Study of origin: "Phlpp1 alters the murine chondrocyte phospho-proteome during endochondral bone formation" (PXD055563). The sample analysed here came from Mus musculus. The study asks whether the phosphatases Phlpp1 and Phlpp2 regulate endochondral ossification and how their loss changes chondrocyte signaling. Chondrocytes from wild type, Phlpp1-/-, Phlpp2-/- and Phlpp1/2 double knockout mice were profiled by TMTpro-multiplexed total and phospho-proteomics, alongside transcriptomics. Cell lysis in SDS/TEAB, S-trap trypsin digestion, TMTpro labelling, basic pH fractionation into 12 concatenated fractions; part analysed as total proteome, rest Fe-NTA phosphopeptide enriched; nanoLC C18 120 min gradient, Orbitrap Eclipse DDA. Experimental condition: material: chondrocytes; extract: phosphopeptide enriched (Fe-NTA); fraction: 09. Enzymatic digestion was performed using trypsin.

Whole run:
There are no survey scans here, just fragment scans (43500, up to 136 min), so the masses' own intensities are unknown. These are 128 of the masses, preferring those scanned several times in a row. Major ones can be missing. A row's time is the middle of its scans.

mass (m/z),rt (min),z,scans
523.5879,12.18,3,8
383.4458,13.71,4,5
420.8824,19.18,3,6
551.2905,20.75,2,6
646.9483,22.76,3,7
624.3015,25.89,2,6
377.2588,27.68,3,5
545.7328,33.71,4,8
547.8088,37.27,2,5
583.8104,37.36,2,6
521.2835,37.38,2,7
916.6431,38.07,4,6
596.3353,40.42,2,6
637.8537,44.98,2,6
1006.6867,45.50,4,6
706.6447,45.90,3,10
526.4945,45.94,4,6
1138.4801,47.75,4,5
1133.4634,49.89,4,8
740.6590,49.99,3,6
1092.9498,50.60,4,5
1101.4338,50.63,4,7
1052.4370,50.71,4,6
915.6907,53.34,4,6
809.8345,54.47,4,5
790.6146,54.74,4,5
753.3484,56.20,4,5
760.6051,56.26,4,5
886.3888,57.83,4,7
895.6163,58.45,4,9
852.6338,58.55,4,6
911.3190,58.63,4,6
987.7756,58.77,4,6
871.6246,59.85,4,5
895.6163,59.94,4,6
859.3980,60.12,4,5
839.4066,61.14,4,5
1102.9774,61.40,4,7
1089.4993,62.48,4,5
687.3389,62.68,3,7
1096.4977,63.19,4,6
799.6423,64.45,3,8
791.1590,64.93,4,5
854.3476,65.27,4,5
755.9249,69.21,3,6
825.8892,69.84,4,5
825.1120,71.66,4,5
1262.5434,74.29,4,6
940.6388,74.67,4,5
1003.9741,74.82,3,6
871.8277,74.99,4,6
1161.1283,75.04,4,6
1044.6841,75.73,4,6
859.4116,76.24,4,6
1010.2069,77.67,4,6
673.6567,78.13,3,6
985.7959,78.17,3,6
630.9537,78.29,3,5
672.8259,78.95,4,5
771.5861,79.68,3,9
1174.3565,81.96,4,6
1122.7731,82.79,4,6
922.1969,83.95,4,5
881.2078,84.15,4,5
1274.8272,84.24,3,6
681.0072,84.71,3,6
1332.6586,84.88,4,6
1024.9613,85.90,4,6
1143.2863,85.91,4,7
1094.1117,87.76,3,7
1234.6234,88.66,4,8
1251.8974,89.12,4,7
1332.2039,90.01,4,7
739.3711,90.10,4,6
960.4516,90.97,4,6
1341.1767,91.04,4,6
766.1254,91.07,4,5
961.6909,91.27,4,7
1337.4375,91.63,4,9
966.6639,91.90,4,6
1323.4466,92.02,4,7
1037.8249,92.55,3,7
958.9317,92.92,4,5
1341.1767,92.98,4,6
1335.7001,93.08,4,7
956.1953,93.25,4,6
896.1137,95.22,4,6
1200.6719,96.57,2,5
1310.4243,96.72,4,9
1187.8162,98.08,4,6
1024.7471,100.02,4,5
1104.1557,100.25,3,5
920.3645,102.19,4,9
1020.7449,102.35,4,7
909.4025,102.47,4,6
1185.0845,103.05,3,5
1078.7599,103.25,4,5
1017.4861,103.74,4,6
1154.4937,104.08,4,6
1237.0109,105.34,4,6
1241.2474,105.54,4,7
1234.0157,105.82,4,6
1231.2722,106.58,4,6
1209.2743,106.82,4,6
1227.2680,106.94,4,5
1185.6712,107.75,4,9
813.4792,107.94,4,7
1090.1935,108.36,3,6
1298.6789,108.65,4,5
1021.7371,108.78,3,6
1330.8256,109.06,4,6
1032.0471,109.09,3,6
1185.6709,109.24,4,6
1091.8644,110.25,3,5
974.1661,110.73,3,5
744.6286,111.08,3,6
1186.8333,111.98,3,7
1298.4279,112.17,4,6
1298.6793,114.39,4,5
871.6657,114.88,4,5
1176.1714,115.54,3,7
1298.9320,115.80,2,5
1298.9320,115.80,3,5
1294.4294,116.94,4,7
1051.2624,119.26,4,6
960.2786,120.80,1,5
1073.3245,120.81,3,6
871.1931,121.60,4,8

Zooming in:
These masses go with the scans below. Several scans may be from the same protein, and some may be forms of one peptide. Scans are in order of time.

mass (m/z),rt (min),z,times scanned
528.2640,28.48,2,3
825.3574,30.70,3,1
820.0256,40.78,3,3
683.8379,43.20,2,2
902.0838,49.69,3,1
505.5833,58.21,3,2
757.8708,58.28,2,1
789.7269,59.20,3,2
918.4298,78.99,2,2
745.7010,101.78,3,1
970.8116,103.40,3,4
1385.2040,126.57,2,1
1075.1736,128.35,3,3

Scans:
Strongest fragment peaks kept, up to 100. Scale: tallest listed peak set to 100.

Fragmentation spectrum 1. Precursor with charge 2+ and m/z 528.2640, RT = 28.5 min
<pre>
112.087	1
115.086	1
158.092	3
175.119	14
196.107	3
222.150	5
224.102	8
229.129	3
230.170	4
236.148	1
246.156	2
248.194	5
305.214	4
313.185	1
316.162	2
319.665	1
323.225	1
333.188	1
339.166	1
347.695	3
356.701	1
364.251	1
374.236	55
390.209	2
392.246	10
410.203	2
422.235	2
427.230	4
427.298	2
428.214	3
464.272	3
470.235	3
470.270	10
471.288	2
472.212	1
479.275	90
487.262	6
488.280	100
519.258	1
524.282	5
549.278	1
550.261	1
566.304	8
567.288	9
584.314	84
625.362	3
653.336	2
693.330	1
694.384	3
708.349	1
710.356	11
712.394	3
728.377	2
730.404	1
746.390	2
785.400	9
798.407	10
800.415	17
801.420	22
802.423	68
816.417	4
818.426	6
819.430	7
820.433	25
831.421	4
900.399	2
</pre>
Marked peaks: 112.087 imm R-NH3, 158.092 y1-NH3, 175.119 y1, 229.129 y2-NH3, 246.156 y2, 305.214 whole tag, 316.162 y3-NH3, 333.188 y3, 339.166 internal PPGS, 390.209 y4, 410.203 internal PPGSA, 470.235 y5-NH3, 471.288 b2-H3PO4, 472.212 b1, 479.275 precursor-H3PO4^2+, 487.262 y5, 519.258 precursor-H2O^2+, 566.304 y6-H2O, 567.288 y6-NH3, 584.314 y6, 625.362 b4-H3PO4, 712.394 b5-H3PO4
ID: (tmtpro)-S(ph)PPGSAR
ID confidence: confident

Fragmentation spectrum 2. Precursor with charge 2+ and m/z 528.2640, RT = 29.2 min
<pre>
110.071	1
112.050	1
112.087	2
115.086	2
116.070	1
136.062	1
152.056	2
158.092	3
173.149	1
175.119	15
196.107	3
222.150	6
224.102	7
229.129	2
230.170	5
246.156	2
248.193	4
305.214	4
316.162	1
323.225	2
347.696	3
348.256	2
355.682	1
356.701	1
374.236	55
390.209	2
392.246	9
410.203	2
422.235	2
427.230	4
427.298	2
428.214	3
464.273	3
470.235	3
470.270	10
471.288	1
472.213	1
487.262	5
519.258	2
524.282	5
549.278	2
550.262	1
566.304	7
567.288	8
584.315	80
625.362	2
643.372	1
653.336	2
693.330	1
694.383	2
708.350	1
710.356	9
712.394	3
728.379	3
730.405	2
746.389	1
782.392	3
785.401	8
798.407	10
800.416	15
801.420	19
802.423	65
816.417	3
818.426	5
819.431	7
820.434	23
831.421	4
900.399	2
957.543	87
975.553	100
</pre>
Same precursor as scan 1. Shared peaks include that scan's b1, y1, y2, y4, y5 and y6.
Marked peaks: 112.087 imm R-NH3, 158.092 y1-NH3, 175.119 y1, 229.129 y2-NH3, 246.156 y2, 305.214 whole tag, 316.162 y3-NH3, 390.209 y4, 410.203 internal PPGSA, 470.235 y5-NH3, 471.288 b2-H3PO4, 472.213 b1, 487.262 y5, 519.258 precursor-H2O^2+, 566.304 y6-H2O, 567.288 y6-NH3, 584.315 y6, 625.362 b4-H3PO4, 712.394 b5-H3PO4
ID: (tmtpro)-S(ph)PPGSAR
ID confidence: confident

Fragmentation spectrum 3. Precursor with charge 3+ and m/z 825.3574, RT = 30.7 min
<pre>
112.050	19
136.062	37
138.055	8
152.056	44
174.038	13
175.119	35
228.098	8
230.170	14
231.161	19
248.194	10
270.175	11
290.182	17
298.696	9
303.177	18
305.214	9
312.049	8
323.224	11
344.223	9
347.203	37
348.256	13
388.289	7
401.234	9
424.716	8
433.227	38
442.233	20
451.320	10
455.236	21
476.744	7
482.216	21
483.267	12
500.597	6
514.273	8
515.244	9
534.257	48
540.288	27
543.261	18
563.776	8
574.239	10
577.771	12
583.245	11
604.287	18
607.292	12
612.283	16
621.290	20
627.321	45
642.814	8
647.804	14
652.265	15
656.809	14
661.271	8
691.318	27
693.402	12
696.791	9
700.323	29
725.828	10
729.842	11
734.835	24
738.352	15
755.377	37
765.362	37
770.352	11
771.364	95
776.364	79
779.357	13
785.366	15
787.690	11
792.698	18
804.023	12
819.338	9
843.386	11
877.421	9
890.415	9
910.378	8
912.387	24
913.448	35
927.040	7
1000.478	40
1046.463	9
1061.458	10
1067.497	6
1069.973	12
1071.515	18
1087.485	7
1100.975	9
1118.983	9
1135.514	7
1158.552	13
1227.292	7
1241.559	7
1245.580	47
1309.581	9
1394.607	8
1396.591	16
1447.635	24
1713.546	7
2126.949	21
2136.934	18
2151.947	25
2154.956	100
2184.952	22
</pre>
Marked peaks: 175.119 y1, 231.161 b1^2+, 303.177 y3, 305.214 whole tag, 347.203 b3-H3PO4^2+, 433.227 b5-H3PO4^2+, 476.744 b6-H3PO4^2+, 482.216 b5^2+, 483.267 y5-CH4SO, 534.257 b7-H3PO4^2+, 540.288 y6-CH4SO, 574.239 b7-H2O^2+, 577.771 b8-H3PO4^2+, 583.245 b7^2+, 604.287 y6, 621.290 b9-H3PO4^2+, 627.321 y7-CH4SO, 656.809 b10-H3PO4^2+, 661.271 b9-H2O^2+, 691.318 y7, 693.402 b3-H3PO4, 696.791 b10-H2O^2+, 700.323 b11-H3PO4^2+, 755.377 y8-CH4SO, 779.357 b13-H3PO4^2+, 792.698 precursor-H3PO4^3+, 804.023 precursor-CH4SO^3+, 843.386 b14-H3PO4^2+, 890.415 y9, 913.448 y10-CH4SO, 1000.478 y11-CH4SO, 1046.463 y11-H2O, 1067.497 b7-H3PO4, 1071.515 y12-CH4SO, 1135.514 y12, 1158.552 y13-CH4SO, 1241.559 b9-H3PO4, 1245.580 y14-CH4SO, 1309.581 y14, 1447.635 y16-CH4SO
ID: (tmtpro)-RYS(ph)GDSDSSASSAQSGPM(ox)GAR
ID confidence: confident

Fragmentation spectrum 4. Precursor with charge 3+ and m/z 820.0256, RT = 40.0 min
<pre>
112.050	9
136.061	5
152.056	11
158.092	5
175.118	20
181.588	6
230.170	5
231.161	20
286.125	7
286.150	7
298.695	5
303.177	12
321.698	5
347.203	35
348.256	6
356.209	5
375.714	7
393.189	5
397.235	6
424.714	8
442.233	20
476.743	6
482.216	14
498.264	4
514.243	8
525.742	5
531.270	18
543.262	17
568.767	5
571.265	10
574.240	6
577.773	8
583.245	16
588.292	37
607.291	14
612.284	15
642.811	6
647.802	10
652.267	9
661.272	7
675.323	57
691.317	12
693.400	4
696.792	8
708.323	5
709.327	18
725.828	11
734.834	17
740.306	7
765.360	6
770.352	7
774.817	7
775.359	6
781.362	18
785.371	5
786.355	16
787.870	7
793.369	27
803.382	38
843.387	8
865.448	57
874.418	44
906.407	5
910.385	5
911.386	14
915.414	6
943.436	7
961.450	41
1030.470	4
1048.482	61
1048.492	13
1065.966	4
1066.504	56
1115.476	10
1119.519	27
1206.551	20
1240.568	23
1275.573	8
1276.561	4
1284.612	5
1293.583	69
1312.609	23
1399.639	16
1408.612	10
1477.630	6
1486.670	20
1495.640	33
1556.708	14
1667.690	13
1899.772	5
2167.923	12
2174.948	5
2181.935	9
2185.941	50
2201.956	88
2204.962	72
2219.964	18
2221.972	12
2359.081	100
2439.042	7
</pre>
Compared with scan 3, the neutral mass is about 16.00 Da lighter. Shared peaks include scan 3's b1^2+, b5^2+, b7^2+, y1 and y3. Moved by the same mass: that scan's y6 to 588.292, y7 to 675.323, y9 to 874.418, y12 to 1119.519, y14 to 1293.583.
Marked peaks: 158.092 y1-NH3, 175.118 y1, 231.161 b1^2+, 286.150 y3-NH3, 303.177 y3, 347.203 b3-H3PO4^2+, 375.714 b4-H3PO4^2+, 393.189 y8-H2O^2+, 476.743 b6-H3PO4^2+, 482.216 b5^2+, 514.243 y5-NH3, 531.270 y5, 571.265 y6-NH3, 574.240 b7-H2O^2+, 577.773 b8-H3PO4^2+, 583.245 b7^2+, 588.292 y6, 661.272 b9-H2O^2+, 675.323 y7, 693.400 b3-H3PO4, 696.792 b10-H2O^2+, 740.306 b11-H2O^2+, 785.371 y8-H2O, 786.355 y8-NH3, 803.382 y8, 843.387 b14-H3PO4^2+, 865.448 b5-H3PO4, 874.418 y9, 915.414 b16-H3PO4^2+, 943.436 y10-H2O, 961.450 y10, 1030.470 y11-H2O, 1048.482 y11, 1119.519 y12, 1206.551 y13, 1275.573 y14-H2O, 1276.561 y14-NH3, 1293.583 y14, 1312.609 b10-H3PO4, 1399.639 b11-H3PO4, 1408.612 y15, 1477.630 y16-H2O, 1486.670 b12-H3PO4, 1495.640 y16, 1667.690 y18, 1899.772 y20-H3PO4
ID: (tmtpro)-RYS(ph)GDSDSSASSAQSGPMGAR
ID confidence: confident

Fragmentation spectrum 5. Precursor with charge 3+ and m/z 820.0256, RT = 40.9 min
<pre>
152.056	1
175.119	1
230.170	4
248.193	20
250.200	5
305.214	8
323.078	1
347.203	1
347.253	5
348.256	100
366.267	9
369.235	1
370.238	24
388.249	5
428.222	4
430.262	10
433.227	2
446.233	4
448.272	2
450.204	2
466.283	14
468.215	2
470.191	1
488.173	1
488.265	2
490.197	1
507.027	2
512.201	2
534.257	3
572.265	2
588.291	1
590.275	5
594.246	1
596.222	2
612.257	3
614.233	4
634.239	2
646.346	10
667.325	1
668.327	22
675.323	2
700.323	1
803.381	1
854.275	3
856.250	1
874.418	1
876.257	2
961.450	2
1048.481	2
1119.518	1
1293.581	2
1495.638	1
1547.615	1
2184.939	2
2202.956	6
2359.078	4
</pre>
The same precursor as scan 4. Recurring here: scan 4's y7, y8, y9, y10, y11, y12, y14 and y16.
Marked peaks: 175.119 y1, 305.214 whole tag, 347.203 b3-H3PO4^2+, 433.227 b5-H3PO4^2+, 534.257 b7-H3PO4^2+, 588.291 y6, 675.323 y7, 700.323 b11-H3PO4^2+, 803.381 y8, 874.418 y9, 961.450 y10, 1048.481 y11, 1119.518 y12, 1293.581 y14, 1495.638 y16
ID: (tmtpro)-RYS(ph)GDSDSSASSAQSGPMGAR
ID confidence: fairly confident

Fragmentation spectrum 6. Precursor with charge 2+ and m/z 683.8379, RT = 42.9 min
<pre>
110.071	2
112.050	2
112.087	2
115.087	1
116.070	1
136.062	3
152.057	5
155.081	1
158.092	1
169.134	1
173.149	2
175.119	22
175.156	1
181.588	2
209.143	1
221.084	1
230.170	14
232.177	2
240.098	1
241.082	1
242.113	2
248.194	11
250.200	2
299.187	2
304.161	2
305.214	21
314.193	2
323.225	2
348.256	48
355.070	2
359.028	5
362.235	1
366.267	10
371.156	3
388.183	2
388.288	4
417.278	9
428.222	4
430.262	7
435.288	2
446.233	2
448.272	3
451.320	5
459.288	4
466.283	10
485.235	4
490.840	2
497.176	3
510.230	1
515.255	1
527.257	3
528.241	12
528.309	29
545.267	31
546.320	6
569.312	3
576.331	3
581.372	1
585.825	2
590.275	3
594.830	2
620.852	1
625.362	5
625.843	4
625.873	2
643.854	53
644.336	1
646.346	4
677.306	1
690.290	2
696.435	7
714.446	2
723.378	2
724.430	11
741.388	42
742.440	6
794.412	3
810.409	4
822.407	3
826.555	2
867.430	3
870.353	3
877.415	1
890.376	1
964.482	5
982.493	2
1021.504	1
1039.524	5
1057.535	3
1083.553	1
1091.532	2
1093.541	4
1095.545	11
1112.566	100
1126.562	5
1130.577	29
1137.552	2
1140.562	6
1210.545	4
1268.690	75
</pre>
Marked peaks: 112.087 imm R-NH3, 158.092 y1-NH3, 175.119 y1, 242.113 internal PGS, 304.161 y2, 305.214 whole tag, 371.156 internal PGSE, 459.288 b2, 527.257 y5-H2O, 528.241 y5-NH3, 528.309 b3-H3PO4, 545.267 y5, 625.362 b4-H3PO4, 644.336 y6, 723.378 y7-H2O, 724.430 b5-H3PO4, 741.388 y7, 794.412 a5, 810.409 y8-H3PO4, 822.407 b5, 867.430 y9-H3PO4, 890.376 y8-H2O
ID: (tmtpro)-PGS(ph)PVPGSER
ID confidence: confident

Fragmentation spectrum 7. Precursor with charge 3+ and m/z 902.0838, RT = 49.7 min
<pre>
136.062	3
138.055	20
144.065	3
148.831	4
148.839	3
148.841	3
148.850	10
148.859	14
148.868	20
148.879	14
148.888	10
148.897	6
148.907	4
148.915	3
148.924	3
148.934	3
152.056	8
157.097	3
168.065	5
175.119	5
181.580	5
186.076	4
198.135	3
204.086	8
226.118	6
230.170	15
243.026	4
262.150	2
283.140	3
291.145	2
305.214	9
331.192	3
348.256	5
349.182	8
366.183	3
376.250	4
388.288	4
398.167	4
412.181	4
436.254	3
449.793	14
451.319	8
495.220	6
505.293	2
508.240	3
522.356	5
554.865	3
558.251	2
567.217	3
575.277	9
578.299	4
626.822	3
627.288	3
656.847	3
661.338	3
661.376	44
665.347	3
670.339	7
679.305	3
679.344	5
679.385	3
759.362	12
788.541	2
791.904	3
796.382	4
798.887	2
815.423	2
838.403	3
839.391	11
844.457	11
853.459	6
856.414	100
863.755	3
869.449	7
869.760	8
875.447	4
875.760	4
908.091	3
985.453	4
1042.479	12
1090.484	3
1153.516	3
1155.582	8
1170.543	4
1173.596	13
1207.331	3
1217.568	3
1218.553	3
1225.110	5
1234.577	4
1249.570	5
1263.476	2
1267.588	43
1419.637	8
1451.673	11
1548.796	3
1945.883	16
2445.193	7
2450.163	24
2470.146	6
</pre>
Marked peaks: 175.119 y1, 226.118 internal PQ, 262.150 y2, 283.140 internal PQG, 305.214 whole tag, 331.192 b3-H3PO4^2+, 349.182 y3, 398.167 internal PGEN, 412.181 internal PQGE, 436.254 b1, 495.220 internal PPGEN, 508.240 internal PPSPE, 558.251 y5-NH3, 575.277 y5, 578.299 b8-H3PO4^2+, 626.822 b9-H3PO4^2+, 627.288 b8^2+, 661.376 b3-H3PO4, 670.339 b10-H3PO4^2+, 838.403 b4-H2O, 985.453 y9, 1042.479 y10, 1153.516 y11-NH3, 1155.582 b8-H3PO4, 1170.543 y11, 1249.570 y12-H2O, 1267.588 y12, 1419.637 b10-H2O, 1451.673 y14, 1945.883 b15
ID: (tmtpro)-MRS(ph)PPGENPSPQGEPPSPESSR
ID confidence: confident

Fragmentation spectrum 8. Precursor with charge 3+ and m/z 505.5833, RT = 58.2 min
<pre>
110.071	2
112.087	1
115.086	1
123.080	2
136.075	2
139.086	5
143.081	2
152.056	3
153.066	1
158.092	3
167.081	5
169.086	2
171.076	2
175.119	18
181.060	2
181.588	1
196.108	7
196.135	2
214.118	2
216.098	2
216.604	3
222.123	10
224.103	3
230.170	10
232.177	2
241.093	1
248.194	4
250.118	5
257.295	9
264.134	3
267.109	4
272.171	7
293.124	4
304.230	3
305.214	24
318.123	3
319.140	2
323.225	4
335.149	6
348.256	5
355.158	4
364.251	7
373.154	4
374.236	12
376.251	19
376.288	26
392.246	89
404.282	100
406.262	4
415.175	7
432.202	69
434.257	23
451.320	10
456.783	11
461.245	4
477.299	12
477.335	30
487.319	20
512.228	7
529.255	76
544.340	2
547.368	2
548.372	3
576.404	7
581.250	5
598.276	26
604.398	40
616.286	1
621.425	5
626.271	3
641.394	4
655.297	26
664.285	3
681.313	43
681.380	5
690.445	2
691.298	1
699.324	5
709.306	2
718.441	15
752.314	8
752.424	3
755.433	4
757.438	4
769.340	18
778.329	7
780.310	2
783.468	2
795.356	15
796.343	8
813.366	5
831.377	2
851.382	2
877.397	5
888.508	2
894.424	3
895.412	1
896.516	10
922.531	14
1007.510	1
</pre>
Marked peaks: 112.087 imm R-NH3, 158.092 y1-NH3, 175.119 y1, 214.118 internal VN, 216.098 internal NT, 216.604 y3^2+, 305.214 whole tag, 318.123 y2-NH3, 335.149 y2, 364.251 a1, 392.246 b1, 415.175 y3-NH3, 432.202 y3, 477.335 a2, 487.319 b2-H2O, 512.228 y4-NH3, 529.255 y4, 576.404 a3, 598.276 y5-H3PO4, 604.398 b3, 690.445 a4, 699.324 y6-H3PO4, 718.441 b4, 813.366 y7-H3PO4, 888.508 b6-H3PO4
ID: (tmtpro)-SIVNTS(ph)PPC(cam)R
ID confidence: fairly confident
Other possibilities: (tmtpro)-SIVNT(ph)SPPC(cam)R - doubtful

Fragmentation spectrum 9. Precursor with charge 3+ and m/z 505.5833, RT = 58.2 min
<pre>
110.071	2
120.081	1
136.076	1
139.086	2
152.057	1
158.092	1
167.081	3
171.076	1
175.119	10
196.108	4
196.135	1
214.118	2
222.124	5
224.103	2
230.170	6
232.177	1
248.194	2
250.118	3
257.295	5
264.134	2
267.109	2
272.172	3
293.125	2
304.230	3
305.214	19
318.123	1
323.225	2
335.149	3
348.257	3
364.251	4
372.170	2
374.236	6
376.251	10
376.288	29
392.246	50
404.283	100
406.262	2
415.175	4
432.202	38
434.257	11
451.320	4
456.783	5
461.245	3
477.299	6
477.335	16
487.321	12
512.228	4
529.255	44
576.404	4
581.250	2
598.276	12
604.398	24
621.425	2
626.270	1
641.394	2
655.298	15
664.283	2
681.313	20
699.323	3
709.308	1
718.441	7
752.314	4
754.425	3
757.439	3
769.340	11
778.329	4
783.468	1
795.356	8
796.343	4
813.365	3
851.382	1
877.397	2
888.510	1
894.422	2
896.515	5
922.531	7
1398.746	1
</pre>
Same precursor as scan 8 and at about the same time. The peaks in common include scan 8's b1, b3, b4, y1, y2, y3 and y4.
Marked peaks: 158.092 y1-NH3, 175.119 y1, 214.118 internal VN, 305.214 whole tag, 318.123 y2-NH3, 335.149 y2, 364.251 a1, 392.246 b1, 415.175 y3-NH3, 432.202 y3, 477.335 a2, 487.321 b2-H2O, 512.228 y4-NH3, 529.255 y4, 576.404 a3, 598.276 y5-H3PO4, 604.398 b3, 699.323 y6-H3PO4, 718.441 b4, 813.365 y7-H3PO4, 888.510 b6-H3PO4
ID: (tmtpro)-SIVNTS(ph)PPC(cam)R
ID confidence: confident

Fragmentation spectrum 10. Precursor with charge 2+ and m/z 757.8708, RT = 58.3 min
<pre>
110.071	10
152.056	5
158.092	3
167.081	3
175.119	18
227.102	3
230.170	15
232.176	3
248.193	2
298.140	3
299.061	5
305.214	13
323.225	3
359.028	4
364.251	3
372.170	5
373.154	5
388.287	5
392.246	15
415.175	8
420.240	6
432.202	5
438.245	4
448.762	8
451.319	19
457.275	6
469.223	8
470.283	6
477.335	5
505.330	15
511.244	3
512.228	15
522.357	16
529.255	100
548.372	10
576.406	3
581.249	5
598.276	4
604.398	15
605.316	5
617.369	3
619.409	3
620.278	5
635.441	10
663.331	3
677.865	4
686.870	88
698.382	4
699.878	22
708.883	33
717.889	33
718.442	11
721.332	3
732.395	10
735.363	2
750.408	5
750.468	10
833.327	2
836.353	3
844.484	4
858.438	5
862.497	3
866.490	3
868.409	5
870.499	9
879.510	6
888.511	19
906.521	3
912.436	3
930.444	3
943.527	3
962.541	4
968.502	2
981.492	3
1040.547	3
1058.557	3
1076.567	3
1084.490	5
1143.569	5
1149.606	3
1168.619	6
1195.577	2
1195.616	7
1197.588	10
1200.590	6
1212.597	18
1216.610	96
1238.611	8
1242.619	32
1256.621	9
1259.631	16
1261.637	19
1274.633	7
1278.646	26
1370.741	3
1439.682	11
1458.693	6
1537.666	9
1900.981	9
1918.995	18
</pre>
Same neutral mass as scan 8, at another charge and at about the same time. Shared peaks include that scan's b1, b3, b4, y1, y3 and y4.
Marked peaks: 158.092 y1-NH3, 175.119 y1, 305.214 whole tag, 364.251 a1, 392.246 b1, 415.175 y3-NH3, 432.202 y3, 477.335 a2, 505.330 b2, 511.244 y4-H2O, 512.228 y4-NH3, 529.255 y4, 576.406 a3, 598.276 y5-H3PO4, 604.398 b3, 708.883 precursor-H3PO4^2+, 718.442 b4, 888.511 b6-H3PO4, 912.436 y8-H3PO4
ID: (tmtpro)-SIVNTS(ph)PPC(cam)R
ID confidence: confident

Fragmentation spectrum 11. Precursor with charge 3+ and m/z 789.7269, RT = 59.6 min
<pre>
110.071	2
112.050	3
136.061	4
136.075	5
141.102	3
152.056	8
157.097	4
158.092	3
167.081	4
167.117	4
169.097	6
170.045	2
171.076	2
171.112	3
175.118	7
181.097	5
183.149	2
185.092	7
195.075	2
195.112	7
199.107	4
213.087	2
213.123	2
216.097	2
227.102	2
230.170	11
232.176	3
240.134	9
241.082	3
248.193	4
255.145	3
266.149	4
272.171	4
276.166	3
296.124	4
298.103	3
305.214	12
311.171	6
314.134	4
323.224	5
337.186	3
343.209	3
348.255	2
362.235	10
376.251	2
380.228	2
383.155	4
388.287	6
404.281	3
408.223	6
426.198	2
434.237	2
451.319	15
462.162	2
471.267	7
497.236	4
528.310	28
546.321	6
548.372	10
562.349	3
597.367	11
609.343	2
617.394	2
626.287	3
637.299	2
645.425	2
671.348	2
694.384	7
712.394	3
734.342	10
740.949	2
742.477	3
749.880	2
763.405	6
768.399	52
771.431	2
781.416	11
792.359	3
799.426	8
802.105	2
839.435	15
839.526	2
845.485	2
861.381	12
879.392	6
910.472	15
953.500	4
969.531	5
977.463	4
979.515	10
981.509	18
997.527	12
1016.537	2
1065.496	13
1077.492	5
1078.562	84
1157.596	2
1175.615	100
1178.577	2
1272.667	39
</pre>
Marked peaks: 141.102 internal PA-CO, 157.097 internal PS-CO, 158.092 y1-NH3, 167.081 internal PS-H2O, 167.117 internal PP-CO, 169.097 internal PA, 171.112 internal PT-CO, 175.118 y1, 181.097 internal PT-H2O, 185.092 internal PS, 195.112 internal PP, 199.107 internal PT, 240.134 internal PAA, 255.145 y2-NH3, 266.149 internal PPA, 272.171 y2, 305.214 whole tag, 311.171 internal PAAA, 337.186 internal PPAA, 343.209 y3, 362.235 b1, 408.223 internal PPAAA, 426.198 internal PAEQ, 434.237 internal PPPAA, 471.267 y4, 497.236 internal PAEQA, 528.310 b3-H3PO4, 626.287 b3, 671.348 y6, 712.394 b5-H3PO4, 768.399 y7, 792.359 b5-H2O, 799.426 b6-H3PO4, 839.435 y8, 879.392 b6-H2O, 910.472 y9, 981.509 y10, 997.527 b8-H3PO4, 1077.492 b8-H2O, 1078.562 y11, 1157.596 y12-H2O, 1175.615 y12, 1272.667 y13
ID: (tmtpro)-GPS(ph)PSSPTPPPAAAPAEQAPR
ID confidence: leaning
Other possibilities: (tmtpro)-GPSPSS(ph)PTPPPAAAPAEQAPR - doubtful; (tmtpro)-GPSPS(ph)SPTPPPAAAPAEQAPR - doubtful

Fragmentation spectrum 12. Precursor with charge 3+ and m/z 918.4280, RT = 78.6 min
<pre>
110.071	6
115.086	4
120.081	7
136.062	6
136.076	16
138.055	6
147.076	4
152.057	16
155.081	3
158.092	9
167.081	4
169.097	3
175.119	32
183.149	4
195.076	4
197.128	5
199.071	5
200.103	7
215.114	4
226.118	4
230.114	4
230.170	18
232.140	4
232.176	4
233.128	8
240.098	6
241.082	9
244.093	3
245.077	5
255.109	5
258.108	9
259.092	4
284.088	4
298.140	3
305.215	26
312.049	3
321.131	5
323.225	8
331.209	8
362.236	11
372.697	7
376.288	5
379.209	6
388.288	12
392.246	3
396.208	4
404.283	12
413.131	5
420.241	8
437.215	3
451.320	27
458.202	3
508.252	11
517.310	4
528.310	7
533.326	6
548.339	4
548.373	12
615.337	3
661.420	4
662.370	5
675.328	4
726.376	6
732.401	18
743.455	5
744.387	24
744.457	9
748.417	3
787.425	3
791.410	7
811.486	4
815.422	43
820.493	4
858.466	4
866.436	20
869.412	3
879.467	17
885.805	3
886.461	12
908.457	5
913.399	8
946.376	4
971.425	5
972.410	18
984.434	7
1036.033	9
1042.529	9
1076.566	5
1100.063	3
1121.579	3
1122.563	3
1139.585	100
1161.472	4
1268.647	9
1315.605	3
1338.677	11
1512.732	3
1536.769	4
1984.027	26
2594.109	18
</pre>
Marked peaks: 120.081 imm F, 136.076 imm Y, 158.092 y1-NH3, 175.119 y1, 244.093 internal GDA, 305.215 whole tag, 331.209 y3, 362.236 b1, 517.310 y5, 528.310 b3-H3PO4, 615.337 b4-H3PO4, 732.401 y7, 744.387 b5-H3PO4, 815.422 b6-H3PO4, 879.467 y8, 886.461 b7-H3PO4, 913.399 b6, 984.434 b7, 1042.529 y9, 1121.579 y10-H2O, 1122.563 y10-NH3, 1139.585 y10, 1315.605 b11-H3PO4, 1338.677 y12
ID: (tmtpro)-GPS(ph)SEAAQEGDAQPYFSQSVGVR as its M+2 isotope
ID confidence: leaning
Other possibilities: (tmtpro)-GPSS(ph)EAAQEGDAQPYFSQSVGVR as its M+2 isotope - doubtful

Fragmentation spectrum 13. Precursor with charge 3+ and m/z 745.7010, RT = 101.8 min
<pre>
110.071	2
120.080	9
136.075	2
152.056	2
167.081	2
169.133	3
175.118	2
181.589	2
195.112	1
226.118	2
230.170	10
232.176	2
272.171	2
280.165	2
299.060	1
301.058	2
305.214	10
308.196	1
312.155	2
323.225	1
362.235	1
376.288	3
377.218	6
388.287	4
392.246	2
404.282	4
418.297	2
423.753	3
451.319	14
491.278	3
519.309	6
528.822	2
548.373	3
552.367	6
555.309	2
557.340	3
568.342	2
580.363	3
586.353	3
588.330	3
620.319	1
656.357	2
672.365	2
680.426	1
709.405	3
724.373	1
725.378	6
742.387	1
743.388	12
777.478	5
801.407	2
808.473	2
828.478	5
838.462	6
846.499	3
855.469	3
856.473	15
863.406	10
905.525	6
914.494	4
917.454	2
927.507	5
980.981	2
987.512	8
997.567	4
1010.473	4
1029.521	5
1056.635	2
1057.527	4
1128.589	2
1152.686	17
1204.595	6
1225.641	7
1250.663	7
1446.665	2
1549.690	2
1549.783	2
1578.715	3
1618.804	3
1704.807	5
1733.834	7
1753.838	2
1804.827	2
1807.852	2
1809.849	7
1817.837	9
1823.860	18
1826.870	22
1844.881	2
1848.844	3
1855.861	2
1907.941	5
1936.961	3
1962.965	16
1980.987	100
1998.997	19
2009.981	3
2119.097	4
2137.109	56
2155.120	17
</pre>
Marked peaks: 120.080 imm F, 175.118 y1, 272.171 y2, 305.214 whole tag, 362.235 b1, 491.278 b2, 557.340 y5, 620.319 b3, 672.365 y6, 801.407 y7, 863.406 b5, 914.494 y8, 1010.473 b6, 1029.521 y9, 1128.589 y10, 1225.641 y11, 1855.861 y16-H2O
ID: (tmtpro)-GEEQDFPVDLEDTIAPR
ID confidence: fairly confident

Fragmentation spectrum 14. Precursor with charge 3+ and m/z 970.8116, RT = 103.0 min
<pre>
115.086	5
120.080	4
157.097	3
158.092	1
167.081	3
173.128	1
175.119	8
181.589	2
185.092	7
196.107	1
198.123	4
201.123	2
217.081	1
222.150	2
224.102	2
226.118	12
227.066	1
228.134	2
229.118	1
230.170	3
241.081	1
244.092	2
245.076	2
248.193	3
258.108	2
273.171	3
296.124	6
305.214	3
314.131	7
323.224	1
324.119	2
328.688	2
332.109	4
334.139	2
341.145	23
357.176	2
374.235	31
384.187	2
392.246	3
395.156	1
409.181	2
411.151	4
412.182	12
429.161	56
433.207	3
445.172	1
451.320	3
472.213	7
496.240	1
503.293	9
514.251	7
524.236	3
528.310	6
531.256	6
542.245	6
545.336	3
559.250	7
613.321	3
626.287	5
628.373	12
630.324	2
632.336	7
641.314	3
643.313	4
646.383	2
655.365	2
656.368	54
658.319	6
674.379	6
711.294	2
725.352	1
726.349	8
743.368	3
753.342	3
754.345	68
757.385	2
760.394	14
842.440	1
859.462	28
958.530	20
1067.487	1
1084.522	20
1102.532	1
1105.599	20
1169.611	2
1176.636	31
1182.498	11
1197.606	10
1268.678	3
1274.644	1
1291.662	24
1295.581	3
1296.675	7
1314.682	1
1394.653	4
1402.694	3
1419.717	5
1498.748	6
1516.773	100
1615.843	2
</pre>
Marked peaks: 120.080 imm F, 157.097 internal PS-CO, 158.092 y1-NH3, 167.081 internal PS-H2O, 173.128 internal SI-CO, 175.119 y1, 185.092 internal PS, 198.123 internal QP-CO, 201.123 internal SI, 217.081 internal SE, 226.118 internal QP, 227.066 internal ED-H2O, 228.134 internal VQ, 229.118 internal DL, 244.092 internal QD, 245.076 internal ED, 258.108 internal QE, 305.214 whole tag, 332.109 internal SED, 334.139 internal DAF, 341.145 internal PQD, 357.176 internal VQE, 412.182 internal PQDA, 429.161 internal PSED, 433.207 internal DAFV, 472.213 b1, 503.293 y4, 528.310 b3-H3PO4, 542.245 internal PSEDL, 559.250 internal PQDAF, 626.287 b3, 632.336 y5, 641.314 internal PSEDLV, 656.368 b4-H3PO4, 658.319 internal PQDAFV, 726.349 a4, 743.368 y6-NH3, 754.345 b4, 760.394 y6, 842.440 y7-NH3, 859.462 y7, 958.530 y8, 1084.522 b8-H3PO4, 1105.599 y9, 1176.636 y10, 1182.498 b8, 1197.606 b9-H3PO4, 1274.644 y11-NH3, 1291.662 y11, 1295.581 b9, 1296.675 b10-H3PO4, 1394.653 b10, 1402.694 y12-NH3, 1419.717 y12, 1516.773 y13, 1615.843 y14
ID: (tmtpro)-S(ph)PGQPSEDLVPQDAFVVQEQSIR
ID confidence: confident

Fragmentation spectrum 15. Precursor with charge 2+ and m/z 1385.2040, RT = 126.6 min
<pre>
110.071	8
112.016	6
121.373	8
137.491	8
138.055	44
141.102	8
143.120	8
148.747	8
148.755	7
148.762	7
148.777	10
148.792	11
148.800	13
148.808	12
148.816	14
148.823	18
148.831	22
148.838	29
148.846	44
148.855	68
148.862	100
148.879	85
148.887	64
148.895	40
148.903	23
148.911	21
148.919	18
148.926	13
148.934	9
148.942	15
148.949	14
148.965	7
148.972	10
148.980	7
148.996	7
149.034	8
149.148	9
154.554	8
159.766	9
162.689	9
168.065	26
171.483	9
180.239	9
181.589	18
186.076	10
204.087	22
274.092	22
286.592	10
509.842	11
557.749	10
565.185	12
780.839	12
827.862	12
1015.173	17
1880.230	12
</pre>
Marked peaks: -
ID: no confident match

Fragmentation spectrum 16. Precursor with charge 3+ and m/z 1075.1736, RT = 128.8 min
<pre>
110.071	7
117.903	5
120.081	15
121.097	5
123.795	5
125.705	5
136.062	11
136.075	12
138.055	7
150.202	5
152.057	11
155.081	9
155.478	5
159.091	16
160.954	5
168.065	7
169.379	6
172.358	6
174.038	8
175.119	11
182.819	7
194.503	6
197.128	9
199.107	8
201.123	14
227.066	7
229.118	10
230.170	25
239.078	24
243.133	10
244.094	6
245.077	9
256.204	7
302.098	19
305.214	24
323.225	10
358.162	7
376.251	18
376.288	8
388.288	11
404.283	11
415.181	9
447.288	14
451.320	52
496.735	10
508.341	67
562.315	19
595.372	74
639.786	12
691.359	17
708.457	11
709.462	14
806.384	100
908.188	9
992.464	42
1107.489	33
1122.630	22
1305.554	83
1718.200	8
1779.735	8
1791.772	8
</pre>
Marked peaks: 159.091 imm W, 201.123 internal LS, 227.066 internal DE-H2O, 229.118 internal DL, 243.133 internal EL, 245.077 internal DE, 302.098 internal GED, 305.214 whole tag, 358.162 internal LED, 376.251 b1, 415.181 internal LGED, 447.288 b2, 451.320 y1, 508.341 y2, 562.315 b3, 595.372 y3, 691.359 b4, 708.457 y4, 806.384 b5, 992.464 b6, 1107.489 b7, 1122.630 y8, 1305.554 b9-H3PO4
ID: (tmtpro)-AADEDWDS(ph)ELEDDLLGEDLLSGK(tmtpro)
ID confidence: confident

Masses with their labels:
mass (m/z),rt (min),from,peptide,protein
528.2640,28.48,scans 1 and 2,(tmtpro)-S(ph)PPGSAR,Sec16a
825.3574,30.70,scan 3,(tmtpro)-RYS(ph)GDSDSSASSAQSGPM(ox)GAR,Gas2l1
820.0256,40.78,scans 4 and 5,(tmtpro)-RYS(ph)GDSDSSASSAQSGPMGAR,Gas2l1
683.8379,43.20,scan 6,(tmtpro)-PGS(ph)PVPGSER,Gas2l1
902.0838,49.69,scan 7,(tmtpro)-MRS(ph)PPGENPSPQGEPPSPESSR,Znf496
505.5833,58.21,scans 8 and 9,(tmtpro)-SIVNTS(ph)PPC(cam)R,Rbm33
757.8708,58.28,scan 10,(tmtpro)-SIVNTS(ph)PPC(cam)R,Rbm33
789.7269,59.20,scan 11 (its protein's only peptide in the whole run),(tmtpro)-GPS(ph)PSSPTPPPAAAPAEQAPR (site uncertain),Glcci1 (rests on one peptide)
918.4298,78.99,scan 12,(tmtpro)-GPS(ph)SEAAQEGDAQPYFSQSVGVR as its M+2 isotope (site uncertain),Sec16a
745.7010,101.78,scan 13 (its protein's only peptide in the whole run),(tmtpro)-GEEQDFPVDLEDTIAPR,Top2a (rests on one peptide)
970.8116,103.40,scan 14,(tmtpro)-S(ph)PGQPSEDLVPQDAFVVQEQSIR,Znf496
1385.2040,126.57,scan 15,no label,-
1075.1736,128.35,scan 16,(tmtpro)-AADEDWDS(ph)ELEDDLLGEDLLSGK(tmtpro),Rbm33

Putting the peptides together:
- Scans 1, 2 and 12: 2 peptides of Protein transport protein Sec16A (Sec16a, E9QAT4). These scans cover residues 419-441 and 554-560 of its 2357 residues.
- Scans 3, 4, 5 and 6: 2 peptides of GAS2-like protein 1 (Gas2l1, Q8JZP9). These scans cover residues 304-313 and 350-370 of its 678 residues.
- Scans 7 and 14: 2 peptides of Zinc finger protein 496 (Znf496, Q5SXI5). These scans cover residues 21-42 and 182-204 of its 585 residues.
- Scans 8, 9, 10 and 16: 2 peptides of RNA-binding protein 33 (Rbm33, Q9CXK9). These scans cover residues 34-56 and 787-796 of its 1231 residues.